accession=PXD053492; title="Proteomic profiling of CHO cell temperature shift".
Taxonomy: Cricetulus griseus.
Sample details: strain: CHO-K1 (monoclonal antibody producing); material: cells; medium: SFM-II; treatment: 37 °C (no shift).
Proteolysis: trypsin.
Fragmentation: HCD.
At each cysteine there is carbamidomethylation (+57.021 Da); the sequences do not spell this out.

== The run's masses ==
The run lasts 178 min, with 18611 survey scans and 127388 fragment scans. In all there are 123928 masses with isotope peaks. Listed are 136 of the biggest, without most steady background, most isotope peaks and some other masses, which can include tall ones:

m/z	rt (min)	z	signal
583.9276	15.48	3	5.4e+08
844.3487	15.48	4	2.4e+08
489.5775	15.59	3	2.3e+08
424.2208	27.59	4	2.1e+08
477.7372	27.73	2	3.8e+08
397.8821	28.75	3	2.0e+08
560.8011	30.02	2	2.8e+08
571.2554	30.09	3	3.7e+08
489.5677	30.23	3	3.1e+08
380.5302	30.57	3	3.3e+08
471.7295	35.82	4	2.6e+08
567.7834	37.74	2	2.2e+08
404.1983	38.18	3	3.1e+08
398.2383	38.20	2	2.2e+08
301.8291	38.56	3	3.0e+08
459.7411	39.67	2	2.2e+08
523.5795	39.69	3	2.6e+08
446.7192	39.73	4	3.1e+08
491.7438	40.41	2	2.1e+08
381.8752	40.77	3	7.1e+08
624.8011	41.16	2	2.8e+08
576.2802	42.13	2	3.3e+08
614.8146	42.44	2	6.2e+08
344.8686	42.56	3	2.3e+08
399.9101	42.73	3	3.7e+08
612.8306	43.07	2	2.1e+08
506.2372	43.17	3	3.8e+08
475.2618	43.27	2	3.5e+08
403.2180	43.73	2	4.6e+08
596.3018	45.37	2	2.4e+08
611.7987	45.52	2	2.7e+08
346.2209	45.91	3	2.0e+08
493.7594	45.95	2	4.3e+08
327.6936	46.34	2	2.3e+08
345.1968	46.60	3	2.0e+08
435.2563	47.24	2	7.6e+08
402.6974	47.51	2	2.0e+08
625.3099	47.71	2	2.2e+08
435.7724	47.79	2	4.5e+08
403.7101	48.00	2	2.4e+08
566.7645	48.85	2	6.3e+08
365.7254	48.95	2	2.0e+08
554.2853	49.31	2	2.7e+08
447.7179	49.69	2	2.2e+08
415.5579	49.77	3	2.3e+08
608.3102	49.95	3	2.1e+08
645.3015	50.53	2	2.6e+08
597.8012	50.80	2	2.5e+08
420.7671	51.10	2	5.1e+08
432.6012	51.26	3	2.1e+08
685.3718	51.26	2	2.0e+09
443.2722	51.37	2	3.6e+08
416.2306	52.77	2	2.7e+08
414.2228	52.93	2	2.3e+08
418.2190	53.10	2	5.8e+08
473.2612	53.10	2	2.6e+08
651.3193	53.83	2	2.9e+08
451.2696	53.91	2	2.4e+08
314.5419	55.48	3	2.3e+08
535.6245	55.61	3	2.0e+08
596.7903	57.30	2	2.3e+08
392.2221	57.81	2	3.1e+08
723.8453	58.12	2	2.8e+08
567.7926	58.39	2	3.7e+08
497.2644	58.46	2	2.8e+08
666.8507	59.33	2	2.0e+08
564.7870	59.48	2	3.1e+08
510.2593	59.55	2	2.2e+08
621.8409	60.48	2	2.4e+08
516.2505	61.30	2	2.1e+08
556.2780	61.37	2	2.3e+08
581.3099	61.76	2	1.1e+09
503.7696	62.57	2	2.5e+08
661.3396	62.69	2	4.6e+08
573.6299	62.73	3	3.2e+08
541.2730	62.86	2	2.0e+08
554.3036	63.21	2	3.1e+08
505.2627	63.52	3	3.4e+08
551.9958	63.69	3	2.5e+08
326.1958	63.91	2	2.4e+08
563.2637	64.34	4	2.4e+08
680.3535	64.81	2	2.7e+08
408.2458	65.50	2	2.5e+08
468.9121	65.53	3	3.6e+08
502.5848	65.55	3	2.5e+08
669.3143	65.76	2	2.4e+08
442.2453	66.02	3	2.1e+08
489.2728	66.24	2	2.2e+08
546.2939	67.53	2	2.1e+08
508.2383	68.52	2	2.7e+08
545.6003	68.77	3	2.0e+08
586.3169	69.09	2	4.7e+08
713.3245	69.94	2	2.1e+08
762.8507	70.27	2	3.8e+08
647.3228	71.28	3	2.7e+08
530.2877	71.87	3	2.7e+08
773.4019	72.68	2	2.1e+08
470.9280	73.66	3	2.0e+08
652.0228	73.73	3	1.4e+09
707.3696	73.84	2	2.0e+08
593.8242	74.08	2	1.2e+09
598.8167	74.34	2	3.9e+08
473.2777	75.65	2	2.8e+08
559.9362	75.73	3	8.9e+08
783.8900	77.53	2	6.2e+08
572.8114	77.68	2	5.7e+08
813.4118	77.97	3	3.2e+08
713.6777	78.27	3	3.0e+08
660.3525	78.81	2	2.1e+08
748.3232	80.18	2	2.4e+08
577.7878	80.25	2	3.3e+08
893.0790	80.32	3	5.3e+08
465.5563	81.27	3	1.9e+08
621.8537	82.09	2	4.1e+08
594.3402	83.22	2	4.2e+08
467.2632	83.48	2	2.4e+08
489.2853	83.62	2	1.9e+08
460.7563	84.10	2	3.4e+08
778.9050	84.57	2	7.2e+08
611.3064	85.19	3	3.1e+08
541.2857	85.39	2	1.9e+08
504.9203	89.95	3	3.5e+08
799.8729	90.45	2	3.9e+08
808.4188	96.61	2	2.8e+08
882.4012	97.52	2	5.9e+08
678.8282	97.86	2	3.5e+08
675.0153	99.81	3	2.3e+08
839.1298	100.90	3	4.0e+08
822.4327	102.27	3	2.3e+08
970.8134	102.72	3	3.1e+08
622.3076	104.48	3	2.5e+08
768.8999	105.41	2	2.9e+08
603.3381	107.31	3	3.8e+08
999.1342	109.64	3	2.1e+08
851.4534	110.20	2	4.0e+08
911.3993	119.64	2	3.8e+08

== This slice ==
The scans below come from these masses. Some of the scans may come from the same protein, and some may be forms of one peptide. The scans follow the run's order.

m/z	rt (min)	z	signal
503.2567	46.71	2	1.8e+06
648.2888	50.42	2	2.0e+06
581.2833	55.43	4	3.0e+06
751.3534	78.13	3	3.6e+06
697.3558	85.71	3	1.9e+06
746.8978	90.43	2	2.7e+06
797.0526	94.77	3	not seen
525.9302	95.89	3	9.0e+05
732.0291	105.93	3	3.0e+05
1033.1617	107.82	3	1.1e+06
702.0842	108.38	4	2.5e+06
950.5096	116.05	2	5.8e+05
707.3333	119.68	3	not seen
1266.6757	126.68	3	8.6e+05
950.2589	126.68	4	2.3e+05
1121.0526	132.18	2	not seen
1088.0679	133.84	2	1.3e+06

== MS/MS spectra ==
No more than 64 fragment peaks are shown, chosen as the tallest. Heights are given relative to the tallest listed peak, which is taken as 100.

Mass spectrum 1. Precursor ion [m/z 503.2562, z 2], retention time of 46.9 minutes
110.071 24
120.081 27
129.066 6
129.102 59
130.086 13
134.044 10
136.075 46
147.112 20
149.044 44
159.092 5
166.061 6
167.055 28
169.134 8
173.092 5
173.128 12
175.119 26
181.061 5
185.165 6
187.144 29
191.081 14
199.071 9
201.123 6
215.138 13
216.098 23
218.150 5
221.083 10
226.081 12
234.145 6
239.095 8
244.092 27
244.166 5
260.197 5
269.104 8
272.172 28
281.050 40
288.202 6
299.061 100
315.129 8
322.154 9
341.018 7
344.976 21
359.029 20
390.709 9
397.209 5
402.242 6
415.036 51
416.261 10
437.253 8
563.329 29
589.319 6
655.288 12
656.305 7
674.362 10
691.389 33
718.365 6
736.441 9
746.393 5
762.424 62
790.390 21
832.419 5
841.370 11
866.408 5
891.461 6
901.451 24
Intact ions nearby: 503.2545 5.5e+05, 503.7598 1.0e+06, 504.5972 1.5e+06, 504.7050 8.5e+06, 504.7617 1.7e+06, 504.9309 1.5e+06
Sequences that fit:
#1 NEAQFQIR, probability 99%
Protein: AP complex subunit beta (Ap1b1, A0A8C2MXD4)
Interpreted peaks: 175.119 (y1 +R) | 288.202 (y2 +I) | 416.261 (y3 +Q) | 563.329 (y4 +F) | 691.389 (y5 +Q) | 762.424 (y6 +A) | 891.461 (y7 +E) | 244.092 (b2 +NE) | 315.129 (b3 +A) | 674.362 (y5-NH3) | 226.081 (b2-H2O) | 216.098 (a2) | 120.081 (immonium F)

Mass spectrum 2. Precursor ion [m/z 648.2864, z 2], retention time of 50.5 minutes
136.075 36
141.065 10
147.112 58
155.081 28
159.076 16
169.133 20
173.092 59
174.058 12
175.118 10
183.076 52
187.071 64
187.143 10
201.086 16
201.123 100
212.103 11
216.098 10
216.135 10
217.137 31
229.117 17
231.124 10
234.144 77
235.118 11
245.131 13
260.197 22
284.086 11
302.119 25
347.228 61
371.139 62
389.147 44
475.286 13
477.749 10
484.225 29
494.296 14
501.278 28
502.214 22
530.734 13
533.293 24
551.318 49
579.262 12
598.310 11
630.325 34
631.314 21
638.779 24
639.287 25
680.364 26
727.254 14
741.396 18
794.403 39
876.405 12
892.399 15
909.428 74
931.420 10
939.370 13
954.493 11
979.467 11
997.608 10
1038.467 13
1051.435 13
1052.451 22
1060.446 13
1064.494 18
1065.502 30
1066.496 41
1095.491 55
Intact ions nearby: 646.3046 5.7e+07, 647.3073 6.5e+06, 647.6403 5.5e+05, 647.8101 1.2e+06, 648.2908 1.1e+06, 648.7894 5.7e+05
Sequences that fit:
#1 EAGEDNEGFLSK, probability 99%
Protein: DnaJ homolog subfamily A member 3, mitochondrial (Dnaja3, A0A8C2QMJ0)
Interpreted peaks: 147.112 (y1 +K) | 234.144 (y2 +S) | 347.228 (y3 +L) | 494.296 (y4 +F) | 551.318 (y5 +G) | 680.364 (y6 +E) | 794.403 (y7 +N) | 909.428 (y8 +D) | 1038.467 (y9 +E) | 1095.491 (y10 +G) | 201.086 (b2 +EA) | 216.135 (y2-H2O) | 892.399 (y8-NH3) | 183.076 (b2-H2O) | 727.254 (b7-H2O) | 173.092 (a2) | 639.287 (precursor-H2O²⁺)

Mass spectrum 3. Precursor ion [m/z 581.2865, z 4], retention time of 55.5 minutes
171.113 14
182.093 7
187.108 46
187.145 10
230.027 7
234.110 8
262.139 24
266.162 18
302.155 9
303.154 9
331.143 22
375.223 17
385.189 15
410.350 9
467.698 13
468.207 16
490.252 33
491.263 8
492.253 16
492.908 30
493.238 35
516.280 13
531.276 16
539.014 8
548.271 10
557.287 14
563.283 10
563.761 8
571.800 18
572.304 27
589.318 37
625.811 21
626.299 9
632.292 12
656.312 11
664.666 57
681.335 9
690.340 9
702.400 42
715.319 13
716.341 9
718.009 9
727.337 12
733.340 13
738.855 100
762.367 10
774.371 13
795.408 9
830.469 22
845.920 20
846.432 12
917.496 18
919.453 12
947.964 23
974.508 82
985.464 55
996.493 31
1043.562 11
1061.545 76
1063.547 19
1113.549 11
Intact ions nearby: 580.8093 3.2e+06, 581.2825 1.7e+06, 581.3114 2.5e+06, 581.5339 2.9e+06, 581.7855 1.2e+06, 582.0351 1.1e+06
Sequences that fit:
#1 LGCPGFTLPEHKPNPEEGGASK, probability 99%
Protein: Glutamate--cysteine ligase (Gclc, A0A9J7FTX9)
Interpreted peaks: 548.271 (y6) | 774.371 (y8 +PE) | 985.464 (y10 +PN) | 493.238 (y10²⁺) | 1113.549 (y11 +K) | 557.287 (y11²⁺) | 625.811 (y12²⁺ +H) | 690.340 (y13²⁺ +E) | 738.855 (y14²⁺ +P) | 492.908 (y14³⁺) | 795.408 (y15²⁺ +L) | 845.920 (y16²⁺ +T) | 919.453 (y17²⁺ +F) | 947.964 (y18²⁺ +G) | 996.493 (y19²⁺ +P) | 664.666 (y19³⁺) | 718.009 (y20³⁺ +C) | 171.113 (b2 +LG) | 331.143 (b3 +C) | 632.292 (b6 +PGF) | 733.340 (b7 +T) | 846.432 (b8 +L) | 681.335 (y13-H2O²⁺) | 715.319 (b7-H2O) | 303.154 (a3) | 266.162 (internal HK) | 516.280 (internal PGFTL)
Likely also present: VSGSQIVDIDK (2+), giving 187.108 (b2) | 262.139 (y2) | 375.223 (y3) | 490.252 (y4) | 572.304 (b6) | 589.318 (y5) | 702.400 (y6) | 917.496 (y8) | 1061.545 (y10)

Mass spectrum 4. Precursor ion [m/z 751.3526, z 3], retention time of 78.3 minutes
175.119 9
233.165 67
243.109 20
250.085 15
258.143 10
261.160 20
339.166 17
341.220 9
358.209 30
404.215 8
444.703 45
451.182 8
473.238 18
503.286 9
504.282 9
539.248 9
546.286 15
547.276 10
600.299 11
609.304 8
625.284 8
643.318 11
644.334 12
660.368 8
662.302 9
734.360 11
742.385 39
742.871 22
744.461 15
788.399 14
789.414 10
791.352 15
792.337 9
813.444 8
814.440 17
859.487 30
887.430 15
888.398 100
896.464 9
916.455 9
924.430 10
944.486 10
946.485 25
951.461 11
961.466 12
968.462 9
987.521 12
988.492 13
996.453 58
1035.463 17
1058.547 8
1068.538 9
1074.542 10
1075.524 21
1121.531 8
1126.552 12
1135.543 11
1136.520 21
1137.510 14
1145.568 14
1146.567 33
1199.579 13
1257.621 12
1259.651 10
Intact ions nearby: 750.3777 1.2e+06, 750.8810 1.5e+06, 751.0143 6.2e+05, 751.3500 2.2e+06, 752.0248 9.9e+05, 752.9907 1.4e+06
Sequences that fit:
#1 DKNTPSPFVETFPEDEEAAK isolated at M+1, probability 90%
Protein: Glutamate--cysteine ligase (Gclc, A0A9J7FTX9)
Interpreted peaks: 547.276 (y5) | 662.302 (y6 +D) | 791.352 (y7 +E) | 888.398 (y8 +P) | 444.703 (y8²⁺) | 1035.463 (y9 +F) | 1136.520 (y10 +T) | 887.430 (b8) | 539.248 (b5-NH3) | 473.238 (internal PFVE)

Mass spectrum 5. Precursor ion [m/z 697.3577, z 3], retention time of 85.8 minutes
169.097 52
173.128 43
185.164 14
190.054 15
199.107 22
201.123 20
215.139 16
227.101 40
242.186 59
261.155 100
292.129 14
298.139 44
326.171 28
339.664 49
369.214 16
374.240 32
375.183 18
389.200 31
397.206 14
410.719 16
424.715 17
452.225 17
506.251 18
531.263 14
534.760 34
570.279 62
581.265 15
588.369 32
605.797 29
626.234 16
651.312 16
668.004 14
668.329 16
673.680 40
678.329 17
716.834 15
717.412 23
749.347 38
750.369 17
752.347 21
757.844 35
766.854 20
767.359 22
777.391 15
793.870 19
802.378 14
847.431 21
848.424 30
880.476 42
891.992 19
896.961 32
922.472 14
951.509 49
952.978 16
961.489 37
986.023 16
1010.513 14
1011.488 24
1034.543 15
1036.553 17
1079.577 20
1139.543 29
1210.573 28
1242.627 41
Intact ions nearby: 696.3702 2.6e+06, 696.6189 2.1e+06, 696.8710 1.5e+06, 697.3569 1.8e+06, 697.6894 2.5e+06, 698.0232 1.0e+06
Sequences that fit:
#1 APEVSQHVYQAYETILKN, probability 99%
Protein: AP complex subunit beta (Ap1b1, A0A8C2MXD4)
Interpreted peaks: 261.155 (y2 +KN) | 374.240 (y3 +L) | 588.369 (y5 +TI) | 717.412 (y6 +E) | 880.476 (y7 +Y) | 951.509 (y8 +A) | 1079.577 (y9 +Q) | 1242.627 (y10 +Y) | 847.431 (y14²⁺) | 896.961 (y15²⁺ +V) | 961.489 (y16²⁺ +E) | 673.680 (y17³⁺ +P) | 169.097 (b2 +AP) | 298.139 (b3 +E) | 397.206 (b4 +V) | 749.347 (b7 +SQH) | 375.183 (b7²⁺) | 848.424 (b8 +V) | 424.715 (b8²⁺) | 1011.488 (b9 +Y) | 506.251 (b9²⁺) | 1139.543 (b10 +Q) | 570.279 (b10²⁺) | 1210.573 (b11 +A) | 605.797 (b11²⁺) | 802.378 (b14²⁺ +YET) | 952.978 (y16-NH3²⁺) | 678.329 (b12-H2O²⁺) | 793.870 (b14-NH3²⁺) | 369.214 (a4) | 199.107 (internal PE-CO) | 215.139 (internal TI) | 227.101 (internal PE) | 242.186 (internal LK) | 292.129 (internal YQ) | 326.171 (internal PEV) | 452.225 (internal VSQH)

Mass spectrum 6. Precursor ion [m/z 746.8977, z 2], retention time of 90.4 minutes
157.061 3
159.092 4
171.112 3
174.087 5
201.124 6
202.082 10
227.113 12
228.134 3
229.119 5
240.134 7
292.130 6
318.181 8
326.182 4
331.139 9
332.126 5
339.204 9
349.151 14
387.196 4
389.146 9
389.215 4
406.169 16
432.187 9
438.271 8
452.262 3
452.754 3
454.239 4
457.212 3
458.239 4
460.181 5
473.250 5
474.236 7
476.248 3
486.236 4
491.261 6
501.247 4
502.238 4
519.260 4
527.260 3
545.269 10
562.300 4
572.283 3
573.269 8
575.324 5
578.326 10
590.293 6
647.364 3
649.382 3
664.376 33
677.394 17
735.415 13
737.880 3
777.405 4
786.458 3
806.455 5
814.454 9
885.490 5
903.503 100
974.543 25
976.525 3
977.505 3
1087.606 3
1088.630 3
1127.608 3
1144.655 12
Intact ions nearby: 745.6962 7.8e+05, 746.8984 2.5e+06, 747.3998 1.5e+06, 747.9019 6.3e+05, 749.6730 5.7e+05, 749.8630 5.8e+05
Sequences that fit:
#1 NSFGLAPAAPLQVHA, probability 99%
Protein: AP complex subunit beta (Ap1b1, A0A8C2MXD4)
Interpreted peaks: 227.113 (y2 +HA) | 326.182 (y3 +V) | 454.239 (y4 +Q) | 664.376 (y6 +PL) | 735.415 (y7 +A) | 806.455 (y8 +A) | 903.503 (y9 +P) | 452.262 (y9²⁺) | 974.543 (y10 +A) | 1144.655 (y12 +GL) | 202.082 (b2 +NS) | 349.151 (b3 +F) | 406.169 (b4 +G) | 519.260 (b5 +L) | 590.293 (b6 +A) | 1127.608 (y12-NH3) | 331.139 (b3-H2O) | 332.126 (b3-NH3) | 389.146 (b4-NH3) | 501.247 (b5-H2O) | 502.238 (b5-NH3) | 572.283 (b6-H2O) | 573.269 (b6-NH3) | 174.087 (a2) | 491.261 (a5) | 562.300 (a6) | 171.112 (internal GL) | 228.134 (internal QV) | 240.134 (internal APA) | 292.130 (internal SFG) | 318.181 (internal FGL) | 339.204 (internal PLQ) | 438.271 (internal PLQV) | 578.326 (internal PAAPLQ)

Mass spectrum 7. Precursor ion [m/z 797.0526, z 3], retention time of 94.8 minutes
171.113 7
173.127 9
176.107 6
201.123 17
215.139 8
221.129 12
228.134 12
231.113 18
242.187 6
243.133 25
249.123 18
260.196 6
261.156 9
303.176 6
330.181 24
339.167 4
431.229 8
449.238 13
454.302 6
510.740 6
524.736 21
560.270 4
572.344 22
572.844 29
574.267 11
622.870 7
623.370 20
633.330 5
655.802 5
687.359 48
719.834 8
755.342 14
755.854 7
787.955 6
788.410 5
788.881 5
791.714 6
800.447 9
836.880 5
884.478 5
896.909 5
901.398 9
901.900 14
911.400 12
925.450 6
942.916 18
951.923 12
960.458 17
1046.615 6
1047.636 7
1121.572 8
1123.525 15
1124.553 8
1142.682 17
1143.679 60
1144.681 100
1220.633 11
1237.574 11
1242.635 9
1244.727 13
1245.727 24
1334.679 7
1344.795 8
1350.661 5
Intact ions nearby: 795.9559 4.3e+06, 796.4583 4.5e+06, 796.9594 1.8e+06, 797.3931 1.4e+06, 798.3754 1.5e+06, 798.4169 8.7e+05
Relative to scan 5, this peptide measures about 299.08 Da heavier. The peaks in common include that scan's y2 and y10. Moved by the same mass, divided by the ion's charge: scan 5's b7²⁺ to 524.736 (b9²⁺ here), b8²⁺ to 574.267 (b10²⁺ here), b9²⁺ to 655.802 (b11²⁺ here), b10²⁺ to 719.834 (b12²⁺ here), b11²⁺ to 755.342 (b13²⁺ here).
Sequences that fit:
#1 CRAPEVSQ[Ammonia-loss]HVYQAYETILKN, probability 65%
#2 none of these, probability 35%
Protein: AP complex subunit beta (Ap1b1, A0A8C2MXD4), if the peptide is right
Interpreted peaks: 261.156 (y2 +KN) | 1242.635 (y10) | 911.400 (b8) | 524.736 (b9²⁺ +H) | 574.267 (b10²⁺ +V) | 655.802 (b11²⁺ +Y) | 719.834 (b12²⁺ +Q) | 755.342 (b13²⁺ +A) | 836.880 (b14²⁺ +Y) | 901.398 (b15²⁺ +E) | 951.923 (b16²⁺ +T) | 942.916 (b16-H2O²⁺) | 901.900 (b15²⁺ M+1)

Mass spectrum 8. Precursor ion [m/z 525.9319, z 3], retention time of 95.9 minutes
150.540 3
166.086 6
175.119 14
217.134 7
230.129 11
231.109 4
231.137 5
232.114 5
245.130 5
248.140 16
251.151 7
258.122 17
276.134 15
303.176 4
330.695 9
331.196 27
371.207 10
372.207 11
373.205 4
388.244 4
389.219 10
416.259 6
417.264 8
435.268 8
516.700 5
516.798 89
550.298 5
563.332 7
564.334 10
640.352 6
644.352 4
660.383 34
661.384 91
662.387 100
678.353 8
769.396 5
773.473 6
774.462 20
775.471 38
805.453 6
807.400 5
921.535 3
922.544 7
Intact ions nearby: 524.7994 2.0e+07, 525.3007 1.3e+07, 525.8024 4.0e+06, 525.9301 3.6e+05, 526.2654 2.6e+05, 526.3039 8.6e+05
Sequences that fit:
#1 HLFELEEQDLFR, probability 90%
Protein: EH domain-containing protein 2 isoform X2 (LOC100764187, A0A8C2QKU1)
Interpreted peaks: 175.119 (y1 +R) | 435.268 (y3 +LF) | 550.298 (y4 +D) | 678.353 (y5 +Q) | 807.400 (y6 +E) | 251.151 (b2 +HL) | 640.352 (b5 +FEL) | 769.396 (b6 +E) | 417.264 (y3-H2O)
Likely also present: QFLPFLQR (2+), giving 276.134 (b2) | 303.176 (y2) | 389.219 (b3) | 416.259 (y3) | 563.332 (y4) | 660.383 (y5)

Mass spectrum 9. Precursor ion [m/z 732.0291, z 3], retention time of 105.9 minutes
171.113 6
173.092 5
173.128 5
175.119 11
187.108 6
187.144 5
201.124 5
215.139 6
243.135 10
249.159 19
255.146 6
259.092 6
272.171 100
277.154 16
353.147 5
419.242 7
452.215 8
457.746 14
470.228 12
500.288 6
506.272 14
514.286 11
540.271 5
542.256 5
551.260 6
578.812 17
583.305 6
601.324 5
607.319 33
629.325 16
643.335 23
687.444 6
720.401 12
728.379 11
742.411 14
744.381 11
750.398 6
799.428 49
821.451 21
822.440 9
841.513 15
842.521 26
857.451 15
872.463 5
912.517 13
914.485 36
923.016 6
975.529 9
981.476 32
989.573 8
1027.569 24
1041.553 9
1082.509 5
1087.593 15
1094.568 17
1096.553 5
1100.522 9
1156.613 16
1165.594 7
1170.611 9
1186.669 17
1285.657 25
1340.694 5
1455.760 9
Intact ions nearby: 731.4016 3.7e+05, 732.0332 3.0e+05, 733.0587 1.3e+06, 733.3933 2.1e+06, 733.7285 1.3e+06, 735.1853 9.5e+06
Sequences that fit:
#1 EATSVLGENQALCTITSFPR, probability 99%
Protein: Glutamate--cysteine ligase (Gclc, A0A9J7FTX9)
Interpreted peaks: 175.119 (y1 +R) | 272.171 (y2 +P) | 419.242 (y3 +F) | 506.272 (y4 +S) | 607.319 (y5 +T) | 720.401 (y6 +I) | 821.451 (y7 +T) | 981.476 (y8 +C) | 1094.568 (y9 +L) | 1165.594 (y10 +A) | 583.305 (y10²⁺) | 601.324 (b6) | 1100.522 (b11) | 255.146 (y2-NH3) | 470.228 (b5-H2O) | 1082.509 (b11-H2O) | 173.092 (a2)

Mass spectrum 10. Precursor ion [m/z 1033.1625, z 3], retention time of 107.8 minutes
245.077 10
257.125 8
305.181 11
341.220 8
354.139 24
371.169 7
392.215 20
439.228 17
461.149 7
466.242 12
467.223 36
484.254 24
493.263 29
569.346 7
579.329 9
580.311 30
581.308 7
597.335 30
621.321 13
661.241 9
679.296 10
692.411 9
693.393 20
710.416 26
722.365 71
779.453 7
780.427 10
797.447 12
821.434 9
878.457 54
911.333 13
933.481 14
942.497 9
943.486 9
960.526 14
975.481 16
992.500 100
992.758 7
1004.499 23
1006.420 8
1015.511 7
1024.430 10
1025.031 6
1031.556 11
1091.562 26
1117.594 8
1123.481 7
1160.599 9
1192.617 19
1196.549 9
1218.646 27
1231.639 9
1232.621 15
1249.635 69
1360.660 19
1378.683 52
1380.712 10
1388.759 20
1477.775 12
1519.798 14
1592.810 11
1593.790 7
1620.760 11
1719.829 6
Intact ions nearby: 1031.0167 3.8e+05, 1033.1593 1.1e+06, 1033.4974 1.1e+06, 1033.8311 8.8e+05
Sequences that fit:
#1 QQNLILSYAEDETDVEGTVNGVTQTSTGK, probability 99%
Protein: a variant or close relative of DnaJ homolog subfamily A member 3, mitochondrial (Dnaja3, A0A8C2QMJ0)
Interpreted peaks: 305.181 (y3 +TGK) | 392.215 (y4 +S) | 493.263 (y5 +T) | 621.321 (y6 +Q) | 722.365 (y7 +T) | 821.434 (y8 +V) | 878.457 (y9 +G) | 992.500 (y10 +N) | 1091.562 (y11 +V) | 1192.617 (y12 +T) | 1249.635 (y13 +G) | 1378.683 (y14 +E) | 1477.775 (y15 +V) | 257.125 (b2 +QQ) | 371.169 (b3 +N) | 484.254 (b4 +L) | 597.335 (b5 +I) | 710.416 (b6 +L) | 797.447 (b7 +S) | 960.526 (b8 +Y) | 1031.556 (b9 +A) | 1160.599 (b10 +E) | 1620.760 (b14) | 1719.829 (b15 +V) | 975.481 (y10-NH3) | 1231.639 (y13-H2O) | 1232.621 (y13-NH3) | 1360.660 (y14-H2O) | 354.139 (b3-NH3) | 466.242 (b4-H2O) | 467.223 (b4-NH3) | 579.329 (b5-H2O) | 580.311 (b5-NH3) | 692.411 (b6-H2O) | 693.393 (b6-NH3) | 779.453 (b7-H2O) | 780.427 (b7-NH3) | 942.497 (b8-H2O) | 943.486 (b8-NH3) | 569.346 (a5) | 245.077 (internal ED) | 341.220 (internal NLI) | 461.149 (internal DETD)
Likely also present: LGNDFMGITLASSQAISNAR (2+), giving 933.481 (y9) | 1117.594 (y11) | 1218.646 (y12) | 1388.759 (y14) | 1519.798 (y15)

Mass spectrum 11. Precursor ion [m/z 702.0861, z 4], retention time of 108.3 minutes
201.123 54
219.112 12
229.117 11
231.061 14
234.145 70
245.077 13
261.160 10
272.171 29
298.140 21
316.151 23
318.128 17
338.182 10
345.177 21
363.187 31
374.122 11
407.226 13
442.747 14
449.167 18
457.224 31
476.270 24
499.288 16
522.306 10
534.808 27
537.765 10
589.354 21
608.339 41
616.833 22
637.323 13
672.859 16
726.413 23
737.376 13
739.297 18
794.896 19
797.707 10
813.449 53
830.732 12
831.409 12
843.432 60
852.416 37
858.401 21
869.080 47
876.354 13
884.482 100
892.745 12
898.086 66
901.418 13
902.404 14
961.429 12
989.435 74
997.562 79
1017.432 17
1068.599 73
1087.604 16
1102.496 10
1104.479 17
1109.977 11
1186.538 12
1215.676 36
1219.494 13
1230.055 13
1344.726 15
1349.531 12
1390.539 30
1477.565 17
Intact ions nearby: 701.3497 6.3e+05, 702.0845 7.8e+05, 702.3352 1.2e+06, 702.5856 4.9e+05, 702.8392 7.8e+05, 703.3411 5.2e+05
Sequences that fit:
#1 LSDVDRDGMLDDEEFALASHLIESK, probability 99%
Protein: EH domain-containing protein 2 isoform X2 (LOC100764187, A0A8C2QKU1)
Interpreted peaks: 234.145 (y2 +SK) | 363.187 (y3 +E) | 476.270 (y4 +I) | 589.354 (y5 +L) | 726.413 (y6 +H) | 813.449 (y7 +S) | 407.226 (y7²⁺) | 884.482 (y8 +A) | 442.747 (y8²⁺) | 997.562 (y9 +L) | 499.288 (y9²⁺) | 1068.599 (y10 +A) | 534.808 (y10²⁺) | 1215.676 (y11 +F) | 608.339 (y11²⁺) | 1344.726 (y12 +E) | 672.859 (y12²⁺) | 737.376 (y13²⁺ +E) | 794.896 (y14²⁺ +D) | 852.416 (y15²⁺ +D) | 797.707 (y21³⁺) | 830.732 (y22³⁺ +V) | 869.080 (y23³⁺ +D) | 898.086 (y24³⁺ +S) | 201.123 (b2 +LS) | 316.151 (b3 +D) | 858.401 (b8) | 989.435 (b9 +M) | 961.429 (b17²⁺) | 345.177 (y3-H2O) | 298.140 (b3-H2O) | 219.112 (internal FA) | 229.117 (internal LD) | 231.061 (internal DD) | 245.077 (internal DE) | 338.182 (internal SHL) | 374.122 (internal DEE)

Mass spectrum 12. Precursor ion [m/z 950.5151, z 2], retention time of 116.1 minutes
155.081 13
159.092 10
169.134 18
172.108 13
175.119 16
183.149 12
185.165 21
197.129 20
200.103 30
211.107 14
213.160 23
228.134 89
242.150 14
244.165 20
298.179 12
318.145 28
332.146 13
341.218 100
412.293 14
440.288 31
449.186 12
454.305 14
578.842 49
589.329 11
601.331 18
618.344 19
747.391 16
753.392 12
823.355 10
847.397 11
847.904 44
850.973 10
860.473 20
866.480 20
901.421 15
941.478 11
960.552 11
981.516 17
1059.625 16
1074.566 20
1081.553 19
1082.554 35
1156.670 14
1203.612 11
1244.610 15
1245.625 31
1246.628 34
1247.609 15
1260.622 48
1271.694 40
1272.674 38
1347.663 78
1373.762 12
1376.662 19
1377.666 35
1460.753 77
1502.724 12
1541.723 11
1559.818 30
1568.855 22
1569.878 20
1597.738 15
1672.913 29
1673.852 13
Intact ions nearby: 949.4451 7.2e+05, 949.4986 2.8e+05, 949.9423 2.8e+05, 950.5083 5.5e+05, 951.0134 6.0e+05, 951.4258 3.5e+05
Sequences that fit:
#1 VQLVLSGEDVLETLQEK, probability 99%
Protein: Glutamate--cysteine ligase (Gclc, A0A9J7FTX9)
Interpreted peaks: 618.344 (y5) | 747.391 (y6 +E) | 860.473 (y7 +L) | 1074.566 (y9 +DV) | 1203.612 (y10 +E) | 1260.622 (y11 +G) | 1347.663 (y12 +S) | 1460.753 (y13 +L) | 1559.818 (y14 +V) | 1672.913 (y15 +L) | 228.134 (b2 +VQ) | 341.218 (b3 +L) | 440.288 (b4 +V) | 211.107 (b2-NH3) | 412.293 (a4) | 454.305 (internal QLVL)

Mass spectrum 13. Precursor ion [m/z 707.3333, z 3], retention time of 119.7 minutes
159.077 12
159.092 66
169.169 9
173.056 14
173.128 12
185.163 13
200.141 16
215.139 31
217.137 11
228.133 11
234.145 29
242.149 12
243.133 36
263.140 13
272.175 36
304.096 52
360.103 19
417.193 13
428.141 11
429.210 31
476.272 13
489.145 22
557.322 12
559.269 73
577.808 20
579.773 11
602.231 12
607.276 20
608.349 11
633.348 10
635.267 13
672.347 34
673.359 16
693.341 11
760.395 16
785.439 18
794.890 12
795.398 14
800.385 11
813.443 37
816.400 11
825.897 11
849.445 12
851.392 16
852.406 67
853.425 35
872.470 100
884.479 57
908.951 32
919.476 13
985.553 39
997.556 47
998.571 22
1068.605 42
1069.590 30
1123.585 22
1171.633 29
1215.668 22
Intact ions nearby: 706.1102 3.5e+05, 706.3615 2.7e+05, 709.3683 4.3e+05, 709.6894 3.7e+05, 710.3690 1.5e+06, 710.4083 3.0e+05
Relative to scan 11, the neutral mass is about 685.34 Da lighter. Shared peaks include scan 11's y7, y8, y9, y10, y11, y11²⁺, y14²⁺ and y15²⁺. Shifted by that mass: scan 11's b9 to 304.096 (b3 here).
Sequences that fit:
#1 DGMLDDEEFALASHLIESK, probability 99%
Protein: EH domain-containing protein 2 isoform X2 (LOC100764187, A0A8C2QKU1)
Interpreted peaks: 234.145 (y2 +SK) | 476.272 (y4 +IE) | 813.443 (y7 +SHL) | 884.479 (y8 +A) | 997.556 (y9 +L) | 1068.605 (y10 +A) | 1215.668 (y11 +F) | 608.349 (y11²⁺) | 794.890 (y14²⁺ +DEE) | 852.406 (y15²⁺ +D) | 908.951 (y16²⁺ +L) | 173.056 (b2 +DG) | 304.096 (b3 +M) | 360.103 (internal DDE) | 489.145 (internal DDEE) | 795.398 (y14²⁺ M+1)

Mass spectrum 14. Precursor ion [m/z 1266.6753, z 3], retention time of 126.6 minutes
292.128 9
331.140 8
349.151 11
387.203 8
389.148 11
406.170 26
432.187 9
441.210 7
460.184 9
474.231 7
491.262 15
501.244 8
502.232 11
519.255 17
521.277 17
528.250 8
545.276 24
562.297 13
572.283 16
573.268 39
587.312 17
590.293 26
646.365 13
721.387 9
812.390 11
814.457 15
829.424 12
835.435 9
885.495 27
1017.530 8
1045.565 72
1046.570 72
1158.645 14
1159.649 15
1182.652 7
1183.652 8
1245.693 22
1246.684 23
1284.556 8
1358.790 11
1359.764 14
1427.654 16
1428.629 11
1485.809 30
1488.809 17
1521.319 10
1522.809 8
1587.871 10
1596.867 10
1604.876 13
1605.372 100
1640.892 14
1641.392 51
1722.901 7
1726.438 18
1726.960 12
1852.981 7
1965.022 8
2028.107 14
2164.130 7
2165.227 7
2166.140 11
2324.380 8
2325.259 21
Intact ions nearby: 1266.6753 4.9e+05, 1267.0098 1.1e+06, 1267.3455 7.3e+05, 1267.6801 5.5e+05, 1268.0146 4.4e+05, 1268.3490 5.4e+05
Against scan 6, this peptide measures about 2305.22 Da heavier. Shared peaks include that scan's b3, b4, b5 and b6. Moved by the same mass, divided by the ion's charge: that scan's y9²⁺ to 1604.876 (y31²⁺ here).
Sequences that fit:
#1 NSFGLAPAAPLQVHAPLSPNQTVELSLPLNTVGSVMK, probability 90%
Protein: AP complex subunit beta (Ap1b1, A0A8C2MXD4)
Interpreted peaks: 521.277 (y5) | 721.387 (y7 +TV) | 835.435 (y8 +N) | 1045.565 (y10 +PL) | 1158.645 (y11 +L) | 1245.693 (y12 +S) | 1358.790 (y13 +L) | 1604.876 (y31²⁺) | 349.151 (b3 +NSF) | 406.170 (b4 +G) | 519.255 (b5 +L) | 590.293 (b6 +A) | 829.424 (b9 +PAA) | 331.140 (b3-H2O) | 389.148 (b4-NH3) | 501.244 (b5-H2O) | 502.232 (b5-NH3) | 572.283 (b6-H2O) | 573.268 (b6-NH3) | 812.390 (b9-NH3) | 1965.022 (b20-H2O) | 491.262 (a5) | 562.297 (a6) | 292.128 (internal SFG) | 441.210 (internal PNQT) | 646.365 (internal PLQVHA) | 1046.570 (y10 M+1) | 1159.649 (y11 M+1)

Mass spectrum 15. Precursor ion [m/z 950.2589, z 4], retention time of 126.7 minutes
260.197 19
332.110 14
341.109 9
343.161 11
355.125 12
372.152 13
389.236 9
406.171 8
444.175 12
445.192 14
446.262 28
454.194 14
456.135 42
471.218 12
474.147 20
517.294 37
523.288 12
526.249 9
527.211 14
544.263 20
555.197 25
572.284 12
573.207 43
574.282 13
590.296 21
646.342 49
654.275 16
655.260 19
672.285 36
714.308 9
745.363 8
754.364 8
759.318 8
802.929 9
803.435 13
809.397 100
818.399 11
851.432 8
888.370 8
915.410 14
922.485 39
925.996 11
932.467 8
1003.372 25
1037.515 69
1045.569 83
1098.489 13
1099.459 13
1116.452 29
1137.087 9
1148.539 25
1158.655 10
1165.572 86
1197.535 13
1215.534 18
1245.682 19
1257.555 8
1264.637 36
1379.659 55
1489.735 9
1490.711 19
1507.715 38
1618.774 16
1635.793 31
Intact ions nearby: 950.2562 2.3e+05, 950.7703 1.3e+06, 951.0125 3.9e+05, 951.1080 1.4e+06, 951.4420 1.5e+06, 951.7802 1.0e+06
Same neutral mass as scan 14, in a different charge state and at about the same time. The peaks in common include scan 14's b4, b6, y10, y11 and y12.
Sequences that fit:
#1 NSFGLAPAAPLQVHAPLSPNQTVELSLPLNTVGSVMK, probability 60%
#2 none of these, probability 40%
Protein: AP complex subunit beta (Ap1b1, A0A8C2MXD4), if the peptide is right
Interpreted peaks: 1045.569 (y10) | 523.288 (y10²⁺) | 1158.655 (y11 +L) | 1245.682 (y12 +S) | 406.171 (b4) | 590.296 (b6 +LA) | 818.399 (y8-NH3) | 572.284 (b6-H2O) | 925.996 (b19-H2O²⁺)

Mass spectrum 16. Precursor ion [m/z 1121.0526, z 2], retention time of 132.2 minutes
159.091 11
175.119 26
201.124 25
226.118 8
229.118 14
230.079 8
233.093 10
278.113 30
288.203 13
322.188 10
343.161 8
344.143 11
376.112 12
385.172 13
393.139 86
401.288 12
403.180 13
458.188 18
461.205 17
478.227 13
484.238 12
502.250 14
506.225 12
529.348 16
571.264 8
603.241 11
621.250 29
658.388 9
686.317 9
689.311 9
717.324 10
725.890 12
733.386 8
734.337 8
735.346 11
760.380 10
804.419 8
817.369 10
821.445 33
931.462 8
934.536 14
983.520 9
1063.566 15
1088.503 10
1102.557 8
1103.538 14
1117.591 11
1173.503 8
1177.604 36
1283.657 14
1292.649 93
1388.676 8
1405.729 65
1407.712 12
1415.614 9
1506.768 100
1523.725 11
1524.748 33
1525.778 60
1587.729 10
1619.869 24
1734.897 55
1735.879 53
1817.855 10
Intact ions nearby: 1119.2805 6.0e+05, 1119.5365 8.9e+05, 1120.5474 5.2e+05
Sequences that fit:
#1 YNDIDLTIDNEIYEQLLR isolated at M+1, probability 99%
Protein: Glutamate--cysteine ligase (Gclc, A0A9J7FTX9)
Interpreted peaks: 175.119 (y1 +R) | 288.203 (y2 +L) | 401.288 (y3 +L) | 529.348 (y4 +Q) | 658.388 (y5 +E) | 821.445 (y6 +Y) | 934.536 (y7 +I) | 1063.566 (y8 +E) | 1177.604 (y9 +N) | 1292.649 (y10 +D) | 1405.729 (y11 +I) | 1506.768 (y12 +T) | 1619.869 (y13 +L) | 1734.897 (y14 +D) | 278.113 (b2 +YN) | 393.139 (b3 +D) | 506.225 (b4 +I) | 621.250 (b5 +D) | 734.337 (b6 +L) | 804.419 (y6-NH3) | 376.112 (b3-NH3) | 603.241 (b5-H2O) | 817.369 (b7-H2O) | 478.227 (a4) | 201.124 (internal DI-CO) | 229.118 (internal DI) | 230.079 (internal ND) | 343.161 (internal NDI) | 344.143 (internal DID) | 458.188 (internal NDID) | 735.346 (b6 M+1)

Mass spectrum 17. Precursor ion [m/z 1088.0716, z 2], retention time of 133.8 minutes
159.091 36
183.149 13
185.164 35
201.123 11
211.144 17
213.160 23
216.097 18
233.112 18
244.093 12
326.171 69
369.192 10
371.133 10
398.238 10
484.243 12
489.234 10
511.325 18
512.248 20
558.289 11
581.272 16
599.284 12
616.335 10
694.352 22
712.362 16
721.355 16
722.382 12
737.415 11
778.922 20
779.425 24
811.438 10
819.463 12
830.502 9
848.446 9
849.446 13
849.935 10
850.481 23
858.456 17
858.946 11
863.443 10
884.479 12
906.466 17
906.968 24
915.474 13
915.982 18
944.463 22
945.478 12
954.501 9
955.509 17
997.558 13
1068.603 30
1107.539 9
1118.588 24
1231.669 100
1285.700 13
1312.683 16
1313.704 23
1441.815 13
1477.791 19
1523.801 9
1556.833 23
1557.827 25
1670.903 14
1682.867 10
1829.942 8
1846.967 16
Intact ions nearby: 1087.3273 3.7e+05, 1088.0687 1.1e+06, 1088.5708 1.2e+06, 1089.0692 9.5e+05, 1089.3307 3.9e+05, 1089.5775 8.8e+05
Sequences that fit:
#1 IPTAKPELFAYPLDWSIVD, probability 98%
Protein: RNA-binding protein 25 (I79_012288, G3HNF0)
Interpreted peaks: 233.112 (y2 +VD) | 944.463 (y8) | 1107.539 (y9 +Y) | 211.144 (b2 +IP) | 511.325 (b5 +TAK) | 737.415 (b7 +PE) | 997.558 (b9 +LF) | 1068.603 (b10 +A) | 1231.669 (b11 +Y) | 616.335 (b11²⁺) | 1441.815 (b13 +PL) | 1556.833 (b14 +D) | 778.922 (b14²⁺) | 1829.942 (b16 +WS) | 915.474 (b16²⁺) | 863.443 (b15-NH3²⁺) | 906.466 (b16-H2O²⁺) | 906.968 (b16-NH3²⁺) | 183.149 (a2) | 326.171 (internal PLD) | 398.238 (internal PTAK) | 489.234 (internal YPLD) | 512.248 (internal PLDW) | 558.289 (internal PELFA) | 599.284 (internal PLDWS) | 712.362 (internal PLDWSI) | 721.355 (internal PELFAY) | 159.091 (immonium W) | 779.425 (b14²⁺ M+1) | 915.982 (b16²⁺ M+1) | 1557.827 (b14 M+1)

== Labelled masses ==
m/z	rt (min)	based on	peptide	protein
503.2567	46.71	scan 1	NEAQFQIR	Ap1b1
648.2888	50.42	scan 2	EAGEDNEGFLSK	Dnaja3
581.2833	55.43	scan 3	LGCPGFTLPEHKPNPEEGGASK	Gclc
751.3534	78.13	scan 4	DKNTPSPFVETFPEDEEAAK isolated at M+1	Gclc
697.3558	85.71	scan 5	APEVSQHVYQAYETILKN	Ap1b1
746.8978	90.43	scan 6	NSFGLAPAAPLQVHA	Ap1b1
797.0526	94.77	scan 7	CRAPEVSQ[Ammonia-loss]HVYQAYETILKN (uncertain)	Ap1b1, if the peptide is right
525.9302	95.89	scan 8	HLFELEEQDLFR	EH domain-containing protein 2 isoform X2 (A0A8C2QKU1)
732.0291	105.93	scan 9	EATSVLGENQALCTITSFPR	Gclc
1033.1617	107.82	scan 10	QQNLILSYAEDETDVEGTVNGVTQTSTGK	a variant or close relative of Dnaja3
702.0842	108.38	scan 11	LSDVDRDGMLDDEEFALASHLIESK	EH domain-containing protein 2 isoform X2 (A0A8C2QKU1)
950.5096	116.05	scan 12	VQLVLSGEDVLETLQEK	Gclc
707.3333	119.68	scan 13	DGMLDDEEFALASHLIESK	EH domain-containing protein 2 isoform X2 (A0A8C2QKU1)
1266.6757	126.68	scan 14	NSFGLAPAAPLQVHAPLSPNQTVELSLPLNTVGSVMK	Ap1b1
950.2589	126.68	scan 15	NSFGLAPAAPLQVHAPLSPNQTVELSLPLNTVGSVMK (uncertain)	Ap1b1, if the peptide is right
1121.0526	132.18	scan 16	YNDIDLTIDNEIYEQLLR isolated at M+1	Gclc
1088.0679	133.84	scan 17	IPTAKPELFAYPLDWSIVD	RNA-binding protein 25 (G3HNF0)

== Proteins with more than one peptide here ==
- Scans 1, 5, 6 and 14: 4 peptides of AP complex subunit beta (Ap1b1, A0A8C2MXD4). These scans cover residues 773-809, 861-868 and 933-950 of its 950 residues. Scans 7 and 15 may belong here too.
- Scans 2 and 10: 2 peptides of DnaJ homolog subfamily A member 3, mitochondrial (Dnaja3, A0A8C2QMJ0) or of its close relatives.
- Scans 3, 4, 9, 12 and 16: 5 peptides of Glutamate--cysteine ligase (Gclc, A0A9J7FTX9). These scans cover residues 151-167, 216-257, 296-315 and 429-446 of its 723 residues.
- Scans 8, 11 and 13: 3 peptides of EH domain-containing protein 2 isoform X2 (LOC100764187, A0A8C2QKU1). These scans cover residues 269-280 and 492-516 of its 543 residues.